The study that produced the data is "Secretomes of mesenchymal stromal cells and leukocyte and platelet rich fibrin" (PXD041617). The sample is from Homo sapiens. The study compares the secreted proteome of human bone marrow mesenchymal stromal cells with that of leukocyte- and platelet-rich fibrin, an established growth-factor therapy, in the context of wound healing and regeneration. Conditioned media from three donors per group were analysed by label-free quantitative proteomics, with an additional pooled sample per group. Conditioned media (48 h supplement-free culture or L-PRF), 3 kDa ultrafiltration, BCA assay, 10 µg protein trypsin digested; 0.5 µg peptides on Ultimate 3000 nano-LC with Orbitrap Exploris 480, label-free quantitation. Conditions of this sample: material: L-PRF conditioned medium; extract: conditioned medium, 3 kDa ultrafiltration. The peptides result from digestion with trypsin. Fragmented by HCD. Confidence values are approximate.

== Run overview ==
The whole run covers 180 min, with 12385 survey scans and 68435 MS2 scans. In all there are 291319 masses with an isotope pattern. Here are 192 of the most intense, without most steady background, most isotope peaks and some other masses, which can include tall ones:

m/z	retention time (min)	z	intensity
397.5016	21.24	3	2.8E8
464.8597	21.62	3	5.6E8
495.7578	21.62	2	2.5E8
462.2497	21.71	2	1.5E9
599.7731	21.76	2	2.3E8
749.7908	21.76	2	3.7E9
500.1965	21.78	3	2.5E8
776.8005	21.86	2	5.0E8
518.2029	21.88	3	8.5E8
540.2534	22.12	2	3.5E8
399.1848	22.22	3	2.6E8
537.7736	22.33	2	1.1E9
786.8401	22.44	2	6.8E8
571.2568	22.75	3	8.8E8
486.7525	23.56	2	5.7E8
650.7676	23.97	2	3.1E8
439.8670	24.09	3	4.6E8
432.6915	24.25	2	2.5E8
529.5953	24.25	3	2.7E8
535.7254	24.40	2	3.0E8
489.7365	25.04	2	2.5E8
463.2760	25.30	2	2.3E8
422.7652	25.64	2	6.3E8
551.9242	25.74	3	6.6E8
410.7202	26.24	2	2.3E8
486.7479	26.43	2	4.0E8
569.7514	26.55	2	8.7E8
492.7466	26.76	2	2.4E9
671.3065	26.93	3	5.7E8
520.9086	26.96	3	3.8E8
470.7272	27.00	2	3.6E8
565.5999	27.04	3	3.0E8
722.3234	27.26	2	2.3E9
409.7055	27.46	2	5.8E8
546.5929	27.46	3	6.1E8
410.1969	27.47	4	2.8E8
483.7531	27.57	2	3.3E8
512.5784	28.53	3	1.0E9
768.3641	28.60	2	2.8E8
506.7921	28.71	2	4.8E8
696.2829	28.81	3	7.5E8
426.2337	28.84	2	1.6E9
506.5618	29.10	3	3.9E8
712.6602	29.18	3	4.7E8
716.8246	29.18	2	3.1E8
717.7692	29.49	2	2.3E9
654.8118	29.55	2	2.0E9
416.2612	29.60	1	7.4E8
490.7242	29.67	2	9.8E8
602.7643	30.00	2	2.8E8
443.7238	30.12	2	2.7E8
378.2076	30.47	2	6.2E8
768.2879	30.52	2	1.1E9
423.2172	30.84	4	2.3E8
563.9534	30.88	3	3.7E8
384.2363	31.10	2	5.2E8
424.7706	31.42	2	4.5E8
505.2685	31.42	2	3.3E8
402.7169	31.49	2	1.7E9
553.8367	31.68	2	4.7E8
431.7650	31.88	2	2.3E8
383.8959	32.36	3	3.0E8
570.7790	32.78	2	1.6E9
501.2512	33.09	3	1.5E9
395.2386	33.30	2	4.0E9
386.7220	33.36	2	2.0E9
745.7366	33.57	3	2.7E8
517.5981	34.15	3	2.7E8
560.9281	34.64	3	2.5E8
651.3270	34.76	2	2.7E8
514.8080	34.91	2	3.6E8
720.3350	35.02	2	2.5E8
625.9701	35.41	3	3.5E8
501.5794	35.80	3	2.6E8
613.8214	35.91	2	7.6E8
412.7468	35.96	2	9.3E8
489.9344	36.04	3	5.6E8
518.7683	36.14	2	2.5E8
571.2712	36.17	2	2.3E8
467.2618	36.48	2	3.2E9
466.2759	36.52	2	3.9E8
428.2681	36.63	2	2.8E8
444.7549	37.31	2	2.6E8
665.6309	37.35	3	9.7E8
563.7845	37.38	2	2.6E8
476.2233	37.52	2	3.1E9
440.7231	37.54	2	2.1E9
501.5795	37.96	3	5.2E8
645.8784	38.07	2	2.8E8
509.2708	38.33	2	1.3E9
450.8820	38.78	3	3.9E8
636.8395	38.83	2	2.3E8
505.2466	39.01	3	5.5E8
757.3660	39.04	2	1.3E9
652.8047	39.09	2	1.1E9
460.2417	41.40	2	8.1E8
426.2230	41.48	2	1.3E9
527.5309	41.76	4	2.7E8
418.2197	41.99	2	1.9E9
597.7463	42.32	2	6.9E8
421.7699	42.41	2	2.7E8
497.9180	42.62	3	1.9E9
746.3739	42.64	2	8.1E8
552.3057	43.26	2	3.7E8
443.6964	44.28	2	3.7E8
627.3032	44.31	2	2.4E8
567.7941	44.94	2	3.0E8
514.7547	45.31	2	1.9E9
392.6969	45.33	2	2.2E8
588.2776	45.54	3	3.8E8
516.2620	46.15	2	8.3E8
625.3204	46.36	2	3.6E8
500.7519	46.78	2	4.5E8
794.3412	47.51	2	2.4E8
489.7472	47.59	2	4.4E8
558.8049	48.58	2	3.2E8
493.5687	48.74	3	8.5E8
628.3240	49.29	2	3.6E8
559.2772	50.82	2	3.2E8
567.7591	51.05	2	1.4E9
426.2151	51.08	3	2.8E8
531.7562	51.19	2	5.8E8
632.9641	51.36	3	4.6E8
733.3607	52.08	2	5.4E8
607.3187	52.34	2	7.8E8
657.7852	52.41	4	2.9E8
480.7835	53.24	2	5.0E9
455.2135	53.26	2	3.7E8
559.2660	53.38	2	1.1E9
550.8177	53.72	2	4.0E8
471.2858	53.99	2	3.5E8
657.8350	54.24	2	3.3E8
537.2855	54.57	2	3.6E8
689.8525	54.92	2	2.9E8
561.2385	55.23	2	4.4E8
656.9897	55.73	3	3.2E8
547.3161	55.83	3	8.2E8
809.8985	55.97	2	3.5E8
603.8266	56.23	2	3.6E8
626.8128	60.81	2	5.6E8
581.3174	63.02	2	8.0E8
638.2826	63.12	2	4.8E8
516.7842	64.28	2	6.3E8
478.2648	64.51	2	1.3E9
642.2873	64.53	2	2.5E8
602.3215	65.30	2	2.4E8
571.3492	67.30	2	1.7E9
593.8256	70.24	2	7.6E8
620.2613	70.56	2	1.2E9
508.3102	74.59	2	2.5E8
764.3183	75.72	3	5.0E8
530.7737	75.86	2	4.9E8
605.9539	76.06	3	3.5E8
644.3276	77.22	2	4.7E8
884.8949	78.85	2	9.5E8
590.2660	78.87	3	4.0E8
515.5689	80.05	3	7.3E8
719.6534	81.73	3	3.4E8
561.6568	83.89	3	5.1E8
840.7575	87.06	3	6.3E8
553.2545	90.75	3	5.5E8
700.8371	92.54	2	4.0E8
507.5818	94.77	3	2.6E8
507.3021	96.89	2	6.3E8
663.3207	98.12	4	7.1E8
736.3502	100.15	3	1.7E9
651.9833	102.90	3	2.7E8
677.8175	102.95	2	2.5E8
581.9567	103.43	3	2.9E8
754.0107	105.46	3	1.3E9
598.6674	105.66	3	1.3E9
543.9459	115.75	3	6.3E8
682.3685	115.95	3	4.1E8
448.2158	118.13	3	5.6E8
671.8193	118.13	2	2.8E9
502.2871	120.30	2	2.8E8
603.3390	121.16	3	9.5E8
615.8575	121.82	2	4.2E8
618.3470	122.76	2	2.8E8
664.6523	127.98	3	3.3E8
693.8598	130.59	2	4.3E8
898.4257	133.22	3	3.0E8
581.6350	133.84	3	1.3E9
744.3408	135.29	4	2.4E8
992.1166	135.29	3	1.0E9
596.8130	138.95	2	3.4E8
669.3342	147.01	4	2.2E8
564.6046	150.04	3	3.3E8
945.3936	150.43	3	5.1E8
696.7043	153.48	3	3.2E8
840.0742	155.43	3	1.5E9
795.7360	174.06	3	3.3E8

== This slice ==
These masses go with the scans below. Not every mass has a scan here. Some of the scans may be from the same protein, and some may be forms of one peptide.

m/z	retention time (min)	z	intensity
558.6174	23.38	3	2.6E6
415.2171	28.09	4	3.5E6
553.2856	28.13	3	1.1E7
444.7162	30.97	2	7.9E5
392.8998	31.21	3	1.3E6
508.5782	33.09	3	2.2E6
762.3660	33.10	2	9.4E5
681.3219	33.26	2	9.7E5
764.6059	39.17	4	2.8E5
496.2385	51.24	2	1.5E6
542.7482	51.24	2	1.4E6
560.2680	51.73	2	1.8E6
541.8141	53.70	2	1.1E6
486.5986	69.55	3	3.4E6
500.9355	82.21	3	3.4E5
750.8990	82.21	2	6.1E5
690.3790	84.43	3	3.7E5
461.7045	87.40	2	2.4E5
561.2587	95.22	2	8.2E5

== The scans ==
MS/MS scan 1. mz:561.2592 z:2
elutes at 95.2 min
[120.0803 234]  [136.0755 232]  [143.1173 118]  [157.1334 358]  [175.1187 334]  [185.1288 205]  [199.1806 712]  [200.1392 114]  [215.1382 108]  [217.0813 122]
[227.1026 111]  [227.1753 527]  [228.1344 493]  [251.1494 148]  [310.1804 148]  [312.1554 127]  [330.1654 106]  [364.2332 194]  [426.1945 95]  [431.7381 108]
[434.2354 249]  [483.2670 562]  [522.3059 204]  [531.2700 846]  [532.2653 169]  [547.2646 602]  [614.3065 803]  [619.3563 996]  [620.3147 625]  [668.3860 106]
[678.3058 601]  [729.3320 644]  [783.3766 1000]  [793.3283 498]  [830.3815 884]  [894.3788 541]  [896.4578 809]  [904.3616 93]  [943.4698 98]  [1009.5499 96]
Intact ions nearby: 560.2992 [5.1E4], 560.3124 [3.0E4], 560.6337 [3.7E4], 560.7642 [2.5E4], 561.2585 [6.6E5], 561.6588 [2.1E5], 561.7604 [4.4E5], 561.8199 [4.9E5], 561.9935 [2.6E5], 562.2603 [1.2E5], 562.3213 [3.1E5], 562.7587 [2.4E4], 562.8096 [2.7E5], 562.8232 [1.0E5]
Sequence: (carb)-ALTDMPQM(ox)R [0.55] or (carb)-ALTDM(ox)PQMR [0.25] or anything else [0.20]
Source protein: Fibrinogen alpha chain (FGA, P02671)
Ions assigned, assuming the first:
[120.0803 234] [unassigned]  [136.0755 232] [unassigned]  [143.1173 118] [unassigned]  [157.1334 358] [unassigned]  [175.1187 334] [y1]  [185.1288 205] [unassigned]  [199.1806 712] [unassigned]  [200.1392 114] [a2]  [215.1382 108] [unassigned]  [217.0813 122] [unassigned]
[227.1026 111] [unassigned]  [227.1753 527] [unassigned]  [228.1344 493] [b2]  [251.1494 148] [unassigned]  [310.1804 148] [unassigned]  [312.1554 127] [int(LTD-H2O)]  [330.1654 106] [int(LTD)]  [364.2332 194] [unassigned]  [426.1945 95] [b4-H2O]  [431.7381 108] [unassigned]
[434.2354 249] [unassigned]  [483.2670 562] [y4-CH4SO]  [522.3059 204] [unassigned]  [531.2700 846] [unassigned]  [532.2653 169] [unassigned]  [547.2646 602] [y4]  [614.3065 803] [y5-CH4SO]  [619.3563 996] [unassigned]  [620.3147 625] [unassigned]  [668.3860 106] [unassigned]
[678.3058 601] [y5]  [729.3320 644] [y6-CH4SO]  [783.3766 1000] [unassigned]  [793.3283 498] [y6]  [830.3815 884] [y7-CH4SO]  [894.3788 541] [y7]  [896.4578 809] [unassigned]  [904.3616 93] [unassigned]  [943.4698 98] [y8-CH4SO]  [1009.5499 96] [unassigned]

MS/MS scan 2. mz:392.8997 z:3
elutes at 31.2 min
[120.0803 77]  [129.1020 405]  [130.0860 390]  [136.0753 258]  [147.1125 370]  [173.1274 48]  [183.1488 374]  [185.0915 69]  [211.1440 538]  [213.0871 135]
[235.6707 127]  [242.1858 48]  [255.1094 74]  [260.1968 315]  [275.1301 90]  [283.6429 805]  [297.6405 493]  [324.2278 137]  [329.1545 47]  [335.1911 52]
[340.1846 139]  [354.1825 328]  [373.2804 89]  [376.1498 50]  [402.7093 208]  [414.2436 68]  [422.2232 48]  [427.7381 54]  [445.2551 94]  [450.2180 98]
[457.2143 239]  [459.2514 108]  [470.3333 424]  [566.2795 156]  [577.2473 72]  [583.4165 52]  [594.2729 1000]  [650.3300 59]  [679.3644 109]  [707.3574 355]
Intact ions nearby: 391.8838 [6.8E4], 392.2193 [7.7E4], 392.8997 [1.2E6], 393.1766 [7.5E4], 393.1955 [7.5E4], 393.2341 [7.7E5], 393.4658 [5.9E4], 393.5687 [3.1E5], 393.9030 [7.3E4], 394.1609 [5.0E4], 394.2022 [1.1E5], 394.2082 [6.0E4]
Sequence: (cam)-DRQHLPLIK [0.60] or anything else [0.40]
Source protein: Fibrinogen alpha chain (FGA, P02671), if the peptide is right
Ions assigned:
[120.0803 77] [unassigned]  [129.1020 405] [y1-H2O]  [130.0860 390] [y1-NH3]  [136.0753 258] [unassigned]  [147.1125 370] [y1]  [173.1274 48] [unassigned]  [183.1488 374] [int(LP-CO)]  [185.0915 69] [unassigned]  [211.1440 538] [int(LP)]  [213.0871 135] [unassigned]
[235.6707 127] [y4^2+]  [242.1858 48] [y2-H2O]  [255.1094 74] [unassigned]  [260.1968 315] [y2]  [275.1301 90] [unassigned]  [283.6429 805] [unassigned]  [297.6405 493] [b4^2+]  [324.2278 137] [int(LPL)]  [329.1545 47] [b2]  [335.1911 52] [unassigned]
[340.1846 139] [unassigned]  [354.1825 328] [b5^2+]  [373.2804 89] [y3]  [376.1498 50] [unassigned]  [402.7093 208] [b6^2+]  [414.2436 68] [unassigned]  [422.2232 48] [int(RQH)]  [427.7381 54] [unassigned]  [445.2551 94] [unassigned]  [450.2180 98] [unassigned]
[457.2143 239] [b3]  [459.2514 108] [b7^2+]  [470.3333 424] [y4]  [566.2795 156] [a4]  [577.2473 72] [b4-NH3]  [583.4165 52] [y5]  [594.2729 1000] [b4]  [650.3300 59] [unassigned]  [679.3644 109] [a5]  [707.3574 355] [b5]

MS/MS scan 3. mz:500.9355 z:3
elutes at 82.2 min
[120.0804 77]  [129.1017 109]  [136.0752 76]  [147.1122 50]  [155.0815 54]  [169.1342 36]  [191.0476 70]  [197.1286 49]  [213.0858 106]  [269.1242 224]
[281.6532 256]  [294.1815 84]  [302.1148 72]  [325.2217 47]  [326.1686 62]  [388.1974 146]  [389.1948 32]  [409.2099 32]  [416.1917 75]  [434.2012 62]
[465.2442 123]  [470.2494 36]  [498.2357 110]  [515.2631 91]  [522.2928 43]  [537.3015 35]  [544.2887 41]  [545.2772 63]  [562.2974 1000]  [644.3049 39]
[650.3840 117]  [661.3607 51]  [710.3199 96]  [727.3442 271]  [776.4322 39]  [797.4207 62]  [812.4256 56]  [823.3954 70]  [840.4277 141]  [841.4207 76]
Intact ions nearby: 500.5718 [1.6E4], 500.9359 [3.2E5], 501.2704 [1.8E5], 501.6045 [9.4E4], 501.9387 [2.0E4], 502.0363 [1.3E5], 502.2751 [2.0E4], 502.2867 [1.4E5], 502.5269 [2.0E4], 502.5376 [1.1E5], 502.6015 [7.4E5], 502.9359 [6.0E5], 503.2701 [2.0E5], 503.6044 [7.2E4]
Sequence: (carb)-M(ox)KPVPDLVPGNFK [0.90]
Source protein: Fibrinogen alpha chain (FGA, P02671)
Ions assigned:
[120.0804 77] [Imm-F]  [129.1017 109] [y1-H2O]  [136.0752 76] [unassigned]  [147.1122 50] [y1]  [155.0815 54] [int(PG)]  [169.1342 36] [int(PV-CO)]  [191.0476 70] [b1]  [197.1286 49] [int(PV)]  [213.0858 106] [int(PD)]  [269.1242 224] [int(PGN)]
[281.6532 256] [y5^2+]  [294.1815 84] [y2]  [302.1148 72] [b2-NH3]  [325.2217 47] [int(KPV)]  [326.1686 62] [int(PDL)]  [388.1974 146] [a3]  [389.1948 32] [unassigned]  [409.2099 32] [int(PVPD)]  [416.1917 75] [b3]  [434.2012 62] [unassigned]
[465.2442 123] [y4]  [470.2494 36] [b8^2+]  [498.2357 110] [b4-NH3]  [515.2631 91] [b4]  [522.2928 43] [int(PVPDL)]  [537.3015 35] [unassigned]  [544.2887 41] [unassigned]  [545.2772 63] [y5-NH3]  [562.2974 1000] [y5]  [644.3049 39] [unassigned]
[650.3840 117] [unassigned]  [661.3607 51] [y6]  [710.3199 96] [b6-NH3]  [727.3442 271] [b6]  [776.4322 39] [b7-CH4SO]  [797.4207 62] [unassigned]  [812.4256 56] [a7]  [823.3954 70] [b7-NH3]  [840.4277 141] [b7]  [841.4207 76] [unassigned]

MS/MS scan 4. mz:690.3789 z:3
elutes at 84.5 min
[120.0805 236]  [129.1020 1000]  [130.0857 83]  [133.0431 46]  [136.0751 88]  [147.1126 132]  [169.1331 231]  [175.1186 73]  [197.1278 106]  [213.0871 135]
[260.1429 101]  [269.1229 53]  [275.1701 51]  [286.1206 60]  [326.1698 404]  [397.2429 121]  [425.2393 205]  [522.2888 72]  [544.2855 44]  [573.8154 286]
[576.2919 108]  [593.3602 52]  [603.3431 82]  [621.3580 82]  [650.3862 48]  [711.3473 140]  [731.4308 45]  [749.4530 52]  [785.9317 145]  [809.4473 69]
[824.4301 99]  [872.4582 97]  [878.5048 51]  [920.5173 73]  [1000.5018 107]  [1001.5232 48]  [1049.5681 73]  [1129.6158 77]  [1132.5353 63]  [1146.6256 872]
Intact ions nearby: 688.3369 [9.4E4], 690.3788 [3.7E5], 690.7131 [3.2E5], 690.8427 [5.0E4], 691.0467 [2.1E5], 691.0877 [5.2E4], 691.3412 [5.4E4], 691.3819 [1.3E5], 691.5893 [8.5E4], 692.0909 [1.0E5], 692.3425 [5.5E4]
Sequence: (carb)-MKPVPDLVPGNFKSQLQK [0.85] or anything else [0.15]
Source protein: Fibrinogen alpha chain (FGA, P02671)
Ions assigned:
[120.0805 236] [Imm-F]  [129.1020 1000] [y1-H2O]  [130.0857 83] [y1-NH3]  [133.0431 46] [unassigned]  [136.0751 88] [unassigned]  [147.1126 132] [y1]  [169.1331 231] [int(PV-CO)]  [175.1186 73] [unassigned]  [197.1278 106] [int(PV)]  [213.0871 135] [int(PD)]
[260.1429 101] [unassigned]  [269.1229 53] [int(PGN)]  [275.1701 51] [y2]  [286.1206 60] [b2-NH3]  [326.1698 404] [int(PDL)]  [397.2429 121] [unassigned]  [425.2393 205] [int(VPDL)]  [522.2888 72] [int(PVPDL)]  [544.2855 44] [int(PGNFK)]  [573.8154 286] [y10^2+]
[576.2919 108] [unassigned]  [593.3602 52] [unassigned]  [603.3431 82] [y5]  [621.3580 82] [int(PVPDLV)]  [650.3862 48] [unassigned]  [711.3473 140] [b6]  [731.4308 45] [y6]  [749.4530 52] [unassigned]  [785.9317 145] [y14^2+]  [809.4473 69] [unassigned]
[824.4301 99] [b7]  [872.4582 97] [unassigned]  [878.5048 51] [y7]  [920.5173 73] [unassigned]  [1000.5018 107] [unassigned]  [1001.5232 48] [unassigned]  [1049.5681 73] [y9]  [1129.6158 77] [unassigned]  [1132.5353 63] [unassigned]  [1146.6256 872] [y10]

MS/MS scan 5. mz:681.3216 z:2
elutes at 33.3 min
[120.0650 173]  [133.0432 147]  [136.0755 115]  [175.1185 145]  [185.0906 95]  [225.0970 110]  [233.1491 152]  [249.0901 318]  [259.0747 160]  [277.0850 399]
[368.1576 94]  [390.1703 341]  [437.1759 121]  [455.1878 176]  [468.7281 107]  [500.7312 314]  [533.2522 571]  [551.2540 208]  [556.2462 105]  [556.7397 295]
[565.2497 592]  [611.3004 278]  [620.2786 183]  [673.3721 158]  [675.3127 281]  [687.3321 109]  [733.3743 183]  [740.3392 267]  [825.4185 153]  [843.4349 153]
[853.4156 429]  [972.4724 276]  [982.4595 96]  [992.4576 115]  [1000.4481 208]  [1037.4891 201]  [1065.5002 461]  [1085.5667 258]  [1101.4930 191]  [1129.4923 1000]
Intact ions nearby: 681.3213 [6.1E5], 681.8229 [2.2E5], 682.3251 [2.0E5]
Sequence: M(ox)ELERPGGNEIT [0.99]
Source protein: Fibrinogen alpha chain (FGA, P02671)
Ions assigned:
[120.0650 173] [y1]  [133.0432 147] [unassigned]  [136.0755 115] [unassigned]  [175.1185 145] [unassigned]  [185.0906 95] [unassigned]  [225.0970 110] [unassigned]  [233.1491 152] [y2]  [249.0901 318] [a2]  [259.0747 160] [b2-H2O]  [277.0850 399] [b2]
[368.1576 94] [unassigned]  [390.1703 341] [b3]  [437.1759 121] [unassigned]  [455.1878 176] [int(PGGNE)]  [468.7281 107] [unassigned]  [500.7312 314] [b9^2+]  [533.2522 571] [y5]  [551.2540 208] [unassigned]  [556.2462 105] [b10-H2O^2+]  [556.7397 295] [b10-NH3^2+]
[565.2497 592] [b10^2+]  [611.3004 278] [unassigned]  [620.2786 183] [unassigned]  [673.3721 158] [unassigned]  [675.3127 281] [b5]  [687.3321 109] [y7]  [733.3743 183] [unassigned]  [740.3392 267] [unassigned]  [825.4185 153] [y8-H2O]  [843.4349 153] [y8]
[853.4156 429] [unassigned]  [972.4724 276] [y9]  [982.4595 96] [unassigned]  [992.4576 115] [unassigned]  [1000.4481 208] [b9]  [1037.4891 201] [unassigned]  [1065.5002 461] [b10-CH4SO]  [1085.5667 258] [y10]  [1101.4930 191] [a10]  [1129.4923 1000] [b10]

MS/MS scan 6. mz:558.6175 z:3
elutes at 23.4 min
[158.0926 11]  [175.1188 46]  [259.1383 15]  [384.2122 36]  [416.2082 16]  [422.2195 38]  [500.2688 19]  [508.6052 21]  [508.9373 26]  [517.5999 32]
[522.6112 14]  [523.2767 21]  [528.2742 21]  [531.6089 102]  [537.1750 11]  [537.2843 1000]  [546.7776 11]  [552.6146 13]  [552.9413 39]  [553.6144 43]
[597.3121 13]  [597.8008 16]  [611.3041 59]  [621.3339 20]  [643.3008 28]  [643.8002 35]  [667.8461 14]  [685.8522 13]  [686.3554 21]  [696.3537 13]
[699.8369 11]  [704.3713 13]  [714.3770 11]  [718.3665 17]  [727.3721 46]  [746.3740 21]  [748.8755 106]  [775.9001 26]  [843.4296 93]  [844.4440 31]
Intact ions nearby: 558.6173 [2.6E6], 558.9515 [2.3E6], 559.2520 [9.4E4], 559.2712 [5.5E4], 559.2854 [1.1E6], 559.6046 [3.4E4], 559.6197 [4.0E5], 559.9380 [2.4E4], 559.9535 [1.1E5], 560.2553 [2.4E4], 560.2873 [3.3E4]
Sequence: RM(ox)ELERPGGNEITR [0.99]
Source protein: Fibrinogen alpha chain (FGA, P02671)
Ions assigned:
[158.0926 11] [y1-NH3]  [175.1188 46] [y1]  [259.1383 15] [y2-NH3]  [384.2122 36] [unassigned]  [416.2082 16] [b6^2+]  [422.2195 38] [y8^2+]  [500.2688 19] [y9^2+]  [508.6052 21] [unassigned]  [508.9373 26] [unassigned]  [517.5999 32] [unassigned]
[522.6112 14] [unassigned]  [523.2767 21] [unassigned]  [528.2742 21] [unassigned]  [531.6089 102] [unassigned]  [537.1750 11] [unassigned]  [537.2843 1000] [precursor-CH4SO^3+]  [546.7776 11] [unassigned]  [552.6146 13] [precursor-H2O^3+]  [552.9413 39] [precursor-NH3^3+]  [553.6144 43] [unassigned]
[597.3121 13] [unassigned]  [597.8008 16] [unassigned]  [611.3041 59] [unassigned]  [621.3339 20] [y11^2+]  [643.3008 28] [b11^2+]  [643.8002 35] [b11^2+ iso1]  [667.8461 14] [unassigned]  [685.8522 13] [y12^2+]  [686.3554 21] [y12^2+ iso1]  [696.3537 13] [unassigned]
[699.8369 11] [b12^2+]  [704.3713 13] [unassigned]  [714.3770 11] [unassigned]  [718.3665 17] [unassigned]  [727.3721 46] [unassigned]  [746.3740 21] [y7]  [748.8755 106] [unassigned]  [775.9001 26] [unassigned]  [843.4296 93] [y8]  [844.4440 31] [unassigned]

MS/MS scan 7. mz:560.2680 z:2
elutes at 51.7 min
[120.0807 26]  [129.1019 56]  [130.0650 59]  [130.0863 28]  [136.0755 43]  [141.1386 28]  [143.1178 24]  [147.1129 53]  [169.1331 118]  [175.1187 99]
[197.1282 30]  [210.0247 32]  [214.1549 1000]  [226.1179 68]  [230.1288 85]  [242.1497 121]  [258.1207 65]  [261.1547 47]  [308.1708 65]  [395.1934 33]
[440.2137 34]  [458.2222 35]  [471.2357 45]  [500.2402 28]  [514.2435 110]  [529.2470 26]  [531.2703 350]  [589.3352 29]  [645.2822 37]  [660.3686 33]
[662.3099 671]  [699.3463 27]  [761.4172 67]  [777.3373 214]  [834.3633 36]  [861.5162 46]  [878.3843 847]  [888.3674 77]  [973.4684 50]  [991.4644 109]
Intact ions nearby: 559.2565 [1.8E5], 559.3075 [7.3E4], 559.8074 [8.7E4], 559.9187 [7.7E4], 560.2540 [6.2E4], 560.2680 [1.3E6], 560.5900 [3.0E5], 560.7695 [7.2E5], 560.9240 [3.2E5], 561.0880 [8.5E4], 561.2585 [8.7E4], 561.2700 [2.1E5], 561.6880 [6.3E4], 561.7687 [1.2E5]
Sequence: (cam)-ALTDMPQMR [0.85] or anything else [0.15]
Source protein: Fibrinogen alpha chain (FGA, P02671)
Ions assigned:
[120.0807 26] [unassigned]  [129.1019 56] [unassigned]  [130.0650 59] [unassigned]  [130.0863 28] [unassigned]  [136.0755 43] [unassigned]  [141.1386 28] [unassigned]  [143.1178 24] [unassigned]  [147.1129 53] [unassigned]  [169.1331 118] [unassigned]  [175.1187 99] [y1]
[197.1282 30] [unassigned]  [210.0247 32] [unassigned]  [214.1549 1000] [a2]  [226.1179 68] [int(PQ)]  [230.1288 85] [unassigned]  [242.1497 121] [b2]  [258.1207 65] [unassigned]  [261.1547 47] [unassigned]  [308.1708 65] [unassigned]  [395.1934 33] [unassigned]
[440.2137 34] [b4-H2O]  [458.2222 35] [b4]  [471.2357 45] [unassigned]  [500.2402 28] [unassigned]  [514.2435 110] [y4-NH3]  [529.2470 26] [unassigned]  [531.2703 350] [y4]  [589.3352 29] [unassigned]  [645.2822 37] [y5-NH3]  [660.3686 33] [unassigned]
[662.3099 671] [y5]  [699.3463 27] [unassigned]  [761.4172 67] [unassigned]  [777.3373 214] [y6]  [834.3633 36] [unassigned]  [861.5162 46] [unassigned]  [878.3843 847] [y7]  [888.3674 77] [unassigned]  [973.4684 50] [unassigned]  [991.4644 109] [y8]

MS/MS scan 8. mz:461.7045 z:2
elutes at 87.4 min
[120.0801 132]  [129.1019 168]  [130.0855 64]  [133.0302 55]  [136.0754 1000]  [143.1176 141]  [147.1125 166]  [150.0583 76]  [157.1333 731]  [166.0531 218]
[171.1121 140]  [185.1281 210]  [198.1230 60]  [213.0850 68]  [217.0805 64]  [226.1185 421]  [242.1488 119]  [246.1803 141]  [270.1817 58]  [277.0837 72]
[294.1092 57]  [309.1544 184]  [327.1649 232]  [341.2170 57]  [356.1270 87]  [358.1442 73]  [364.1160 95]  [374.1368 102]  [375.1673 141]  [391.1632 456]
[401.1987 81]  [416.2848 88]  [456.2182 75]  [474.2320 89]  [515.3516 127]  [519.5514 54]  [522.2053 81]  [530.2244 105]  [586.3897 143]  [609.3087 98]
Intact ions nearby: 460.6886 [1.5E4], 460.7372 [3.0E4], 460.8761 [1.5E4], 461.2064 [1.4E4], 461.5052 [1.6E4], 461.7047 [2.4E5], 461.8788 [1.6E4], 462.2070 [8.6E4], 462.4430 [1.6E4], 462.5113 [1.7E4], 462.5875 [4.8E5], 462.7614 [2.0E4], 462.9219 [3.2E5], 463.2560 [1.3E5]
Sequence: ALTDMPQM(ox) [0.98]
Source protein: Fibrinogen alpha chain (FGA, P02671)
Ions assigned:
[120.0801 132] [unassigned]  [129.1019 168] [unassigned]  [130.0855 64] [unassigned]  [133.0302 55] [unassigned]  [136.0754 1000] [unassigned]  [143.1176 141] [unassigned]  [147.1125 166] [unassigned]  [150.0583 76] [unassigned]  [157.1333 731] [a2]  [166.0531 218] [y1]
[171.1121 140] [unassigned]  [185.1281 210] [b2]  [198.1230 60] [unassigned]  [213.0850 68] [unassigned]  [217.0805 64] [unassigned]  [226.1185 421] [unassigned]  [242.1488 119] [unassigned]  [246.1803 141] [unassigned]  [270.1817 58] [unassigned]  [277.0837 72] [y2-NH3]
[294.1092 57] [y2]  [309.1544 184] [unassigned]  [327.1649 232] [y3-CH4SO]  [341.2170 57] [unassigned]  [356.1270 87] [unassigned]  [358.1442 73] [unassigned]  [364.1160 95] [unassigned]  [374.1368 102] [y3-NH3]  [375.1673 141] [unassigned]  [391.1632 456] [y3]
[401.1987 81] [b4]  [416.2848 88] [unassigned]  [456.2182 75] [unassigned]  [474.2320 89] [unassigned]  [515.3516 127] [unassigned]  [519.5514 54] [unassigned]  [522.2053 81] [y4]  [530.2244 105] [unassigned]  [586.3897 143] [unassigned]  [609.3087 98] [unassigned]

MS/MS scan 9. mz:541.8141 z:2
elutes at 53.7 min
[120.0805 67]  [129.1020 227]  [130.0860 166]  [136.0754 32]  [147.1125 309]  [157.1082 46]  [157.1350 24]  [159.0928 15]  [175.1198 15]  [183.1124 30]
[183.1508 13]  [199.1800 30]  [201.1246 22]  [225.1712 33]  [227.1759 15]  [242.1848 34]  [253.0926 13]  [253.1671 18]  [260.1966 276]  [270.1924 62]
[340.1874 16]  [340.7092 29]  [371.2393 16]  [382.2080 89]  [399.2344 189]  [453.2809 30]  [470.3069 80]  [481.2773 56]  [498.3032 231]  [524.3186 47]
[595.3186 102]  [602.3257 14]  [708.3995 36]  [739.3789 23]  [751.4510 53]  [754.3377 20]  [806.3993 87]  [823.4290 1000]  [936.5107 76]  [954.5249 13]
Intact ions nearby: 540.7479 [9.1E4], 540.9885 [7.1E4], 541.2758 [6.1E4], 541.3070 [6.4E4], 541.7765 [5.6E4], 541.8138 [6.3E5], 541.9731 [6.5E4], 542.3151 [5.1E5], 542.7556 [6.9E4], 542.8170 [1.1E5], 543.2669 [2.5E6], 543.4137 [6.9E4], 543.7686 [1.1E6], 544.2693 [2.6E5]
Sequence: RLEVD(-h2o)IDIK [0.85] or anything else [0.15]
Source protein: Fibrinogen alpha chain (FGA, P02671)
Ions assigned:
[120.0805 67] [unassigned]  [129.1020 227] [y1-H2O]  [130.0860 166] [y1-NH3]  [136.0754 32] [unassigned]  [147.1125 309] [y1]  [157.1082 46] [unassigned]  [157.1350 24] [unassigned]  [159.0928 15] [unassigned]  [175.1198 15] [unassigned]  [183.1124 30] [unassigned]
[183.1508 13] [unassigned]  [199.1800 30] [unassigned]  [201.1246 22] [unassigned]  [225.1712 33] [unassigned]  [227.1759 15] [unassigned]  [242.1848 34] [y2-H2O]  [253.0926 13] [unassigned]  [253.1671 18] [b2-NH3]  [260.1966 276] [y2]  [270.1924 62] [b2]
[340.1874 16] [unassigned]  [340.7092 29] [unassigned]  [371.2393 16] [a3]  [382.2080 89] [b3-NH3]  [399.2344 189] [b3]  [453.2809 30] [unassigned]  [470.3069 80] [a4]  [481.2773 56] [b4-NH3]  [498.3032 231] [b4]  [524.3186 47] [unassigned]
[595.3186 102] [b5]  [602.3257 14] [unassigned]  [708.3995 36] [b6]  [739.3789 23] [unassigned]  [751.4510 53] [unassigned]  [754.3377 20] [unassigned]  [806.3993 87] [b7-NH3]  [823.4290 1000] [b7]  [936.5107 76] [b8]  [954.5249 13] [unassigned]

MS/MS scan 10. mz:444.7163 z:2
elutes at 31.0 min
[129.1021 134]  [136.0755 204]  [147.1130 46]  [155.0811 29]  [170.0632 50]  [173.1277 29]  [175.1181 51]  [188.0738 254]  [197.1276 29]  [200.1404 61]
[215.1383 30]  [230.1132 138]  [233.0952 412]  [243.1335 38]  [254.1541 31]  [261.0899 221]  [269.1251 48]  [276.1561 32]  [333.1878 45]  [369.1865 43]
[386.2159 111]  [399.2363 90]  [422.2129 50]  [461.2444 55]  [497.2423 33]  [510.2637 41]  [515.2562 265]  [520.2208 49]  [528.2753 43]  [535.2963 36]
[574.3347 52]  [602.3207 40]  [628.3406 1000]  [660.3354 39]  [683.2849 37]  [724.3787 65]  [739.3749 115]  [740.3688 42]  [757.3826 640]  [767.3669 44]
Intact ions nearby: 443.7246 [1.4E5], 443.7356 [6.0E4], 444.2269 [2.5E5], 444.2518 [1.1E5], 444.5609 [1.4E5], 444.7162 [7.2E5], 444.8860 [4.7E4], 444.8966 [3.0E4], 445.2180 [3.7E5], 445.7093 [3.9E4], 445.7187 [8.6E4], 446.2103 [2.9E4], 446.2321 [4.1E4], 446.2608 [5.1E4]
Sequence: MELERPGG [0.99]
Source protein: Fibrinogen alpha chain (FGA, P02671)
Ions assigned:
[129.1021 134] [unassigned]  [136.0755 204] [unassigned]  [147.1130 46] [unassigned]  [155.0811 29] [int(PG)]  [170.0632 50] [unassigned]  [173.1277 29] [unassigned]  [175.1181 51] [unassigned]  [188.0738 254] [unassigned]  [197.1276 29] [unassigned]  [200.1404 61] [unassigned]
[215.1383 30] [int(EL-CO)]  [230.1132 138] [y3]  [233.0952 412] [a2]  [243.1335 38] [int(EL)]  [254.1541 31] [unassigned]  [261.0899 221] [b2]  [269.1251 48] [unassigned]  [276.1561 32] [unassigned]  [333.1878 45] [unassigned]  [369.1865 43] [y4-NH3]
[386.2159 111] [y4]  [399.2363 90] [int(LER)]  [422.2129 50] [unassigned]  [461.2444 55] [unassigned]  [497.2423 33] [y5-H2O]  [510.2637 41] [unassigned]  [515.2562 265] [y5]  [520.2208 49] [unassigned]  [528.2753 43] [int(ELER)]  [535.2963 36] [unassigned]
[574.3347 52] [unassigned]  [602.3207 40] [unassigned]  [628.3406 1000] [y6]  [660.3354 39] [unassigned]  [683.2849 37] [unassigned]  [724.3787 65] [unassigned]  [739.3749 115] [y7-H2O]  [740.3688 42] [unassigned]  [757.3826 640] [y7]  [767.3669 44] [unassigned]

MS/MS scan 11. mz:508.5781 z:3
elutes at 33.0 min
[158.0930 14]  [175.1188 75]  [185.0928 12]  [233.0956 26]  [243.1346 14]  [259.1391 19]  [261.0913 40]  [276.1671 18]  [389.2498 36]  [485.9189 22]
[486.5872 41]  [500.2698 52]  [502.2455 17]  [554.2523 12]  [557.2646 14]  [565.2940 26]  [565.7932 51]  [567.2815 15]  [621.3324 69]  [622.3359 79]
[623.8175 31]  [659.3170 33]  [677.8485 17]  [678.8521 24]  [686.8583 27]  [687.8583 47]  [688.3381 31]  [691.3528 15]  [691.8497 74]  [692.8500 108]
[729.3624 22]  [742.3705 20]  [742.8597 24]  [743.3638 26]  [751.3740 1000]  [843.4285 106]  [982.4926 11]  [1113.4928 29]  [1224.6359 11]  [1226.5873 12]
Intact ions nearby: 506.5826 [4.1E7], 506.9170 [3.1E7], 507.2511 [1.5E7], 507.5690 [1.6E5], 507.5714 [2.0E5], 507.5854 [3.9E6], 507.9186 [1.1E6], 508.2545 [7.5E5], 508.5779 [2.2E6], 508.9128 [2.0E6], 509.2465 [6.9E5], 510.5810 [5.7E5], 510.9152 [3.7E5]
Compared with scan 6, this peptide measures about 150.12 Da lighter. Shared peaks include that scan's y1, y8, y9^2+ and y11^2+.
Sequence: MELERPGGNEITR with a sodium ion in place of a proton (+21.982 Da); the site is not settled [0.90]
Source protein: Fibrinogen alpha chain (FGA, P02671)
Ions assigned:
[158.0930 14] [y1-NH3]  [175.1188 75] [y1]  [185.0928 12] [unassigned]  [233.0956 26] [unassigned]  [243.1346 14] [unassigned]  [259.1391 19] [y2-NH3]  [261.0913 40] [unassigned]  [276.1671 18] [y2]  [389.2498 36] [y3]  [485.9189 22] [unassigned]
[486.5872 41] [unassigned]  [500.2698 52] [y9^2+]  [502.2455 17] [unassigned]  [554.2523 12] [unassigned]  [557.2646 14] [unassigned]  [565.2940 26] [unassigned]  [565.7932 51] [unassigned]  [567.2815 15] [unassigned]  [621.3324 69] [y11^2+]  [622.3359 79] [unassigned]
[623.8175 31] [unassigned]  [659.3170 33] [unassigned]  [677.8485 17] [unassigned]  [678.8521 24] [unassigned]  [686.8583 27] [unassigned]  [687.8583 47] [unassigned]  [688.3381 31] [y12-NH3^2+]  [691.3528 15] [unassigned]  [691.8497 74] [unassigned]  [692.8500 108] [unassigned]
[729.3624 22] [unassigned]  [742.3705 20] [unassigned]  [742.8597 24] [unassigned]  [743.3638 26] [unassigned]  [751.3740 1000] [unassigned]  [843.4285 106] [y8]  [982.4926 11] [unassigned]  [1113.4928 29] [unassigned]  [1224.6359 11] [y11-NH3]  [1226.5873 12] [unassigned]

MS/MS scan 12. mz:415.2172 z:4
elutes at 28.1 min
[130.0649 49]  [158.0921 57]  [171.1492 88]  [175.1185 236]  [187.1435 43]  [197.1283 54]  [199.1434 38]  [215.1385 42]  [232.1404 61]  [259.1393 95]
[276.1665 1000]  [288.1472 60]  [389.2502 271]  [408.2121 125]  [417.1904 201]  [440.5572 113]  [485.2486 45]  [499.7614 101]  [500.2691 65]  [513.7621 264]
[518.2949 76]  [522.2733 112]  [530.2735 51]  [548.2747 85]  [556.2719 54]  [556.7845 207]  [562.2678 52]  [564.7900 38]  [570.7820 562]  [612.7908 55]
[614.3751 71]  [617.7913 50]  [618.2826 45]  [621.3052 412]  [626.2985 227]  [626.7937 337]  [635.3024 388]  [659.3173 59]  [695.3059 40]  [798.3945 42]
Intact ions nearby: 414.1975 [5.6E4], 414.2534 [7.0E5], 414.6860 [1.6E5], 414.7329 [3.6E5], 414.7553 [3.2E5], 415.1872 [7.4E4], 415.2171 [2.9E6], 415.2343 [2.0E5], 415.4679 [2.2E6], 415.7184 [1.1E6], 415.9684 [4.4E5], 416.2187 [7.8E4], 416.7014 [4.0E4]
Relative to scan 6, the neutral mass is about 15.99 Da lighter. Shared peaks include that scan's y1 and y9^2+. Moved by the same mass, divided by the ion's charge: that scan's b6^2+ to 408.21, b11^2+ to 635.30.
Sequence: RMELERPGGNEITR [0.99]
Source protein: Fibrinogen alpha chain (FGA, P02671)
Ions assigned:
[130.0649 49] [unassigned]  [158.0921 57] [y1-NH3]  [171.1492 88] [unassigned]  [175.1185 236] [y1]  [187.1435 43] [int(IT-CO)]  [197.1283 54] [int(IT-H2O)]  [199.1434 38] [unassigned]  [215.1385 42] [int(IT)]  [232.1404 61] [unassigned]  [259.1393 95] [y2-NH3]
[276.1665 1000] [y2]  [288.1472 60] [b2]  [389.2502 271] [y3]  [408.2121 125] [b6^2+]  [417.1904 201] [b3]  [440.5572 113] [unassigned]  [485.2486 45] [b8^2+]  [499.7614 101] [unassigned]  [500.2691 65] [y9^2+]  [513.7621 264] [b9^2+]
[518.2949 76] [y4]  [522.2733 112] [unassigned]  [530.2735 51] [b4]  [548.2747 85] [unassigned]  [556.2719 54] [y10-NH3^2+]  [556.7845 207] [unassigned]  [562.2678 52] [b10-NH3^2+]  [564.7900 38] [y10^2+]  [570.7820 562] [b10^2+]  [612.7908 55] [unassigned]
[614.3751 71] [unassigned]  [617.7913 50] [unassigned]  [618.2826 45] [unassigned]  [621.3052 412] [unassigned]  [626.2985 227] [b11-H2O^2+]  [626.7937 337] [b11-NH3^2+]  [635.3024 388] [b11^2+]  [659.3173 59] [b5]  [695.3059 40] [unassigned]  [798.3945 42] [b6-NH3]

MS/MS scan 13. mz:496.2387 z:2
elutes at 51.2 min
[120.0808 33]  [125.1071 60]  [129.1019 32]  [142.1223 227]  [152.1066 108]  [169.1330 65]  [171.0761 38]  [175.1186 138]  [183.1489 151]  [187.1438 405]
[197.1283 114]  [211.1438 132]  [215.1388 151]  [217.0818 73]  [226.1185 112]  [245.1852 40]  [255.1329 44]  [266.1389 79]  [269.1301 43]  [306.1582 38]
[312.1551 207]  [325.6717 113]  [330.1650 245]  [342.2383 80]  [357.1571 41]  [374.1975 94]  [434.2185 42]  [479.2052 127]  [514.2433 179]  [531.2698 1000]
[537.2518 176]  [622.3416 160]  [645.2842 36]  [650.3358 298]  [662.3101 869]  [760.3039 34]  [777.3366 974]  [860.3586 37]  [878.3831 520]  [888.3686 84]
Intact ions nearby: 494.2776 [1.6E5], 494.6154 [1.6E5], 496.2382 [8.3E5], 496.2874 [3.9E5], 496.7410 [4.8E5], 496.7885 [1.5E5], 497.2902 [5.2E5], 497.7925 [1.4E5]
Compared with scan 7, the neutral mass is about 128.06 Da lighter. Recurring here: scan 7's y1, y4, y5, y6 and y7. Shifted by that mass: that scan's b4 to 330.17 (b3 here).
Sequence: LTDMPQMR [0.99]
Source protein: Fibrinogen alpha chain (FGA, P02671)
Ions assigned:
[120.0808 33] [unassigned]  [125.1071 60] [unassigned]  [129.1019 32] [unassigned]  [142.1223 227] [unassigned]  [152.1066 108] [unassigned]  [169.1330 65] [unassigned]  [171.0761 38] [unassigned]  [175.1186 138] [y1]  [183.1489 151] [unassigned]  [187.1438 405] [a2]
[197.1283 114] [b2-H2O]  [211.1438 132] [unassigned]  [215.1388 151] [b2]  [217.0818 73] [int(TD)]  [226.1185 112] [int(PQ)]  [245.1852 40] [unassigned]  [255.1329 44] [unassigned]  [266.1389 79] [y4^2+]  [269.1301 43] [unassigned]  [306.1582 38] [y2]
[312.1551 207] [b3-H2O]  [325.6717 113] [unassigned]  [330.1650 245] [b3]  [342.2383 80] [unassigned]  [357.1571 41] [int(MPQ)]  [374.1975 94] [unassigned]  [434.2185 42] [y3]  [479.2052 127] [unassigned]  [514.2433 179] [y4-NH3]  [531.2698 1000] [y4]
[537.2518 176] [unassigned]  [622.3416 160] [unassigned]  [645.2842 36] [y5-NH3]  [650.3358 298] [unassigned]  [662.3101 869] [y5]  [760.3039 34] [y6-NH3]  [777.3366 974] [y6]  [860.3586 37] [unassigned]  [878.3831 520] [y7]  [888.3686 84] [unassigned]

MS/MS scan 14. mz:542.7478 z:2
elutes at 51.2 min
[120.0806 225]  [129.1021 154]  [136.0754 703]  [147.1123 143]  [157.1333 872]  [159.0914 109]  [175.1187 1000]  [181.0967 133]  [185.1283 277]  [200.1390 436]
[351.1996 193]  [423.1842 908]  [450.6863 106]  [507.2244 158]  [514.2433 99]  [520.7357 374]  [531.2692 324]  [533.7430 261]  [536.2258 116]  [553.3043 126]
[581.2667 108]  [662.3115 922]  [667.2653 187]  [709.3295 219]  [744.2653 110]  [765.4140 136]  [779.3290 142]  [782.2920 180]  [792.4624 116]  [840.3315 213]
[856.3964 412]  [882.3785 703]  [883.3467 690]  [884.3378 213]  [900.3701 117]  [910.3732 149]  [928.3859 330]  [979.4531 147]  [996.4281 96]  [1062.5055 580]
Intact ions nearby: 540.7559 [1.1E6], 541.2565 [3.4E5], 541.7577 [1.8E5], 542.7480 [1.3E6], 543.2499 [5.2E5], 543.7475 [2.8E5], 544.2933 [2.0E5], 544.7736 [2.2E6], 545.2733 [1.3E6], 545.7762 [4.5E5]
Compared with scan 7, this peptide measures about 35.04 Da lighter. Recurring here: that scan's y1, y4 and y5. Moved by the same mass: scan 7's b4 to 423.18.
Sequence: ALTDMPQMR and a sodium ion in place of a proton (+21.982 Da), position not fixed by the fragments [0.90]
Source protein: Fibrinogen alpha chain (FGA, P02671)
Ions assigned:
[120.0806 225] [unassigned]  [129.1021 154] [unassigned]  [136.0754 703] [unassigned]  [147.1123 143] [unassigned]  [157.1333 872] [a2]  [159.0914 109] [unassigned]  [175.1187 1000] [y1]  [181.0967 133] [unassigned]  [185.1283 277] [b2]  [200.1390 436] [unassigned]
[351.1996 193] [unassigned]  [423.1842 908] [b4]  [450.6863 106] [y7^2+]  [507.2244 158] [y8^2+]  [514.2433 99] [y4-NH3]  [520.7357 374] [unassigned]  [531.2692 324] [y4]  [533.7430 261] [precursor-H2O^2+]  [536.2258 116] [unassigned]  [553.3043 126] [unassigned]
[581.2667 108] [unassigned]  [662.3115 922] [y5]  [667.2653 187] [unassigned]  [709.3295 219] [unassigned]  [744.2653 110] [unassigned]  [765.4140 136] [unassigned]  [779.3290 142] [b7]  [782.2920 180] [y6-NH3]  [792.4624 116] [unassigned]  [840.3315 213] [unassigned]
[856.3964 412] [unassigned]  [882.3785 703] [a8]  [883.3467 690] [y7-NH3]  [884.3378 213] [unassigned]  [900.3701 117] [y7]  [910.3732 149] [b8]  [928.3859 330] [unassigned]  [979.4531 147] [unassigned]  [996.4281 96] [y8-NH3]  [1062.5055 580] [unassigned]

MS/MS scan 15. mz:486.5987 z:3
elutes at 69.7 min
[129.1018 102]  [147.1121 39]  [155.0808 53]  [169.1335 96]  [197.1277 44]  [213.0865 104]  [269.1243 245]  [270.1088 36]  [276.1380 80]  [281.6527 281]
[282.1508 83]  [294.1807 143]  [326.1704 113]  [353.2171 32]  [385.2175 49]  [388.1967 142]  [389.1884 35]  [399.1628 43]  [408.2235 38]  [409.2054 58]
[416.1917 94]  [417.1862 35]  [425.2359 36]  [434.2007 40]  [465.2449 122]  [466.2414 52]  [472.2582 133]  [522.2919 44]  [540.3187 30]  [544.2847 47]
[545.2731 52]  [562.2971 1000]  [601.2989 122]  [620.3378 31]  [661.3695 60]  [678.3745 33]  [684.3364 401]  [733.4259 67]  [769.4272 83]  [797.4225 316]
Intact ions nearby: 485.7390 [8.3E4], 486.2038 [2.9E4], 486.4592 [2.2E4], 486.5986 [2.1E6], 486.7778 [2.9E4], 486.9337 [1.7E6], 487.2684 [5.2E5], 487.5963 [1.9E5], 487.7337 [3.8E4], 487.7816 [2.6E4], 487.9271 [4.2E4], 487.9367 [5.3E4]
Compared with scan 3, the neutral mass is about 43.01 Da lighter. Recurring here: scan 3's y1, y2, y4, y5, y5^2+ and y6. Shifted by that mass: that scan's b4 to 472.26, b6 to 684.34, b7 to 797.42.
Sequence: M(ox)KPVPDLVPGNFK [0.99]
Source protein: Fibrinogen alpha chain (FGA, P02671)
Ions assigned:
[129.1018 102] [y1-H2O]  [147.1121 39] [y1]  [155.0808 53] [int(PG)]  [169.1335 96] [int(PV-CO)]  [197.1277 44] [int(PV)]  [213.0865 104] [int(PD)]  [269.1243 245] [int(PGN)]  [270.1088 36] [unassigned]  [276.1380 80] [b2]  [281.6527 281] [y5^2+]
[282.1508 83] [unassigned]  [294.1807 143] [y2]  [326.1704 113] [int(PDL)]  [353.2171 32] [unassigned]  [385.2175 49] [unassigned]  [388.1967 142] [unassigned]  [389.1884 35] [unassigned]  [399.1628 43] [unassigned]  [408.2235 38] [y3]  [409.2054 58] [int(PVPD)]
[416.1917 94] [int(PGNF)]  [417.1862 35] [unassigned]  [425.2359 36] [int(VPDL)]  [434.2007 40] [unassigned]  [465.2449 122] [y4]  [466.2414 52] [unassigned]  [472.2582 133] [b4]  [522.2919 44] [int(PVPDL)]  [540.3187 30] [unassigned]  [544.2847 47] [unassigned]
[545.2731 52] [y5-NH3]  [562.2971 1000] [y5]  [601.2989 122] [unassigned]  [620.3378 31] [b6-CH4SO]  [661.3695 60] [y6]  [678.3745 33] [unassigned]  [684.3364 401] [b6]  [733.4259 67] [b7-CH4SO]  [769.4272 83] [a7]  [797.4225 316] [b7]

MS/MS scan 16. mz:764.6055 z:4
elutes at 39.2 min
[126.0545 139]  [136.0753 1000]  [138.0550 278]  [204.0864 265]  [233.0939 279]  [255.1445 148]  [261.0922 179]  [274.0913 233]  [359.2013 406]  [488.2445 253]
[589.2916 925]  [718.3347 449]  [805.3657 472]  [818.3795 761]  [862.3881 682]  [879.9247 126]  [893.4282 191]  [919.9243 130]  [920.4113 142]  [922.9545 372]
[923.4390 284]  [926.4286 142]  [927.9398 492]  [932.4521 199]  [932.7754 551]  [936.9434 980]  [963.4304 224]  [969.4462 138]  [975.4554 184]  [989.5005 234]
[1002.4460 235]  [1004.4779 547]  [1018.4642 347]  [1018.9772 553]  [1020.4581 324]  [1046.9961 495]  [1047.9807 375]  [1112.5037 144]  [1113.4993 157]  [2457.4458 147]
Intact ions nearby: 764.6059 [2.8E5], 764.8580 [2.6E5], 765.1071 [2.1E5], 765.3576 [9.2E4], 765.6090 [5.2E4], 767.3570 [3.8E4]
Sequence: MELERPGGNEITRGGSTSYGTGSETESPR [0.90]
Source protein: Fibrinogen alpha chain (FGA, P02671)
Ions assigned:
[126.0545 139] [unassigned]  [136.0753 1000] [Imm-Y]  [138.0550 278] [unassigned]  [204.0864 265] [unassigned]  [233.0939 279] [a2]  [255.1445 148] [y2-NH3]  [261.0922 179] [b2]  [274.0913 233] [unassigned]  [359.2013 406] [y3]  [488.2445 253] [y4]
[589.2916 925] [y5]  [718.3347 449] [y6]  [805.3657 472] [y7]  [818.3795 761] [unassigned]  [862.3881 682] [y8]  [879.9247 126] [unassigned]  [893.4282 191] [b17^2+]  [919.9243 130] [unassigned]  [920.4113 142] [unassigned]  [922.9545 372] [unassigned]
[923.4390 284] [unassigned]  [926.4286 142] [unassigned]  [927.9398 492] [b18-H2O^2+]  [932.4521 199] [unassigned]  [932.7754 551] [unassigned]  [936.9434 980] [b18^2+]  [963.4304 224] [y9]  [969.4462 138] [unassigned]  [975.4554 184] [y28^3+]  [989.5005 234] [unassigned]
[1002.4460 235] [y10-H2O]  [1004.4779 547] [unassigned]  [1018.4642 347] [b19^2+]  [1018.9772 553] [unassigned]  [1020.4581 324] [y10]  [1046.9961 495] [b20^2+]  [1047.9807 375] [unassigned]  [1112.5037 144] [unassigned]  [1113.4993 157] [b10]  [2457.4458 147] [unassigned]

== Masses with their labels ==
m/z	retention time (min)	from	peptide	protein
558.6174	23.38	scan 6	RM(ox)ELERPGGNEITR	FGA
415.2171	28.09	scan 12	RMELERPGGNEITR	FGA
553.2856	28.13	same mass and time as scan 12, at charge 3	RMELERPGGNEITR	FGA
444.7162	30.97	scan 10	MELERPGG	FGA
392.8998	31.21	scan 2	(cam)-DRQHLPLIK (uncertain)	FGA, if the peptide is right
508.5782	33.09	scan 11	MELERPGGNEITR and a sodium ion in place of a proton (+21.982 Da), position not fixed by the fragments	FGA
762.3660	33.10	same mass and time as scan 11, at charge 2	MELERPGGNEITR with a sodium ion in place of a proton (+21.982 Da) (unlocalised)	FGA
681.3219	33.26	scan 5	M(ox)ELERPGGNEIT	FGA
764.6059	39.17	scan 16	MELERPGGNEITRGGSTSYGTGSETESPR	FGA
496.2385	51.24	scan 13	LTDMPQMR	FGA
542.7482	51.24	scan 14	ALTDMPQMR, carrying a sodium ion in place of a proton (+21.982 Da) at an undetermined site	FGA
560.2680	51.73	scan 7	(cam)-ALTDMPQMR	FGA
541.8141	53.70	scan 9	RLEVD(-h2o)IDIK	FGA
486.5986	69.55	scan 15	M(ox)KPVPDLVPGNFK	FGA
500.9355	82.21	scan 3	(carb)-M(ox)KPVPDLVPGNFK	FGA
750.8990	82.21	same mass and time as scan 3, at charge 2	(carb)-M(ox)KPVPDLVPGNFK	FGA
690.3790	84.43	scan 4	(carb)-MKPVPDLVPGNFKSQLQK	FGA
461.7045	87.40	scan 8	ALTDMPQM(ox)	FGA
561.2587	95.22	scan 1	(carb)-ALTDMPQM(ox)R (site uncertain)	FGA

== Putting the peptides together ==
- Scans 1, 3, 4, 5, 6, 7, 8, 9, 10, 11, 12, 13, 14, 15 and 16: 11 peptides of Fibrinogen alpha chain (FGA, P02671). These scans cover residues 168-176, 226-243 and 250-287 of its 866 residues. Scan 2 may belong here too.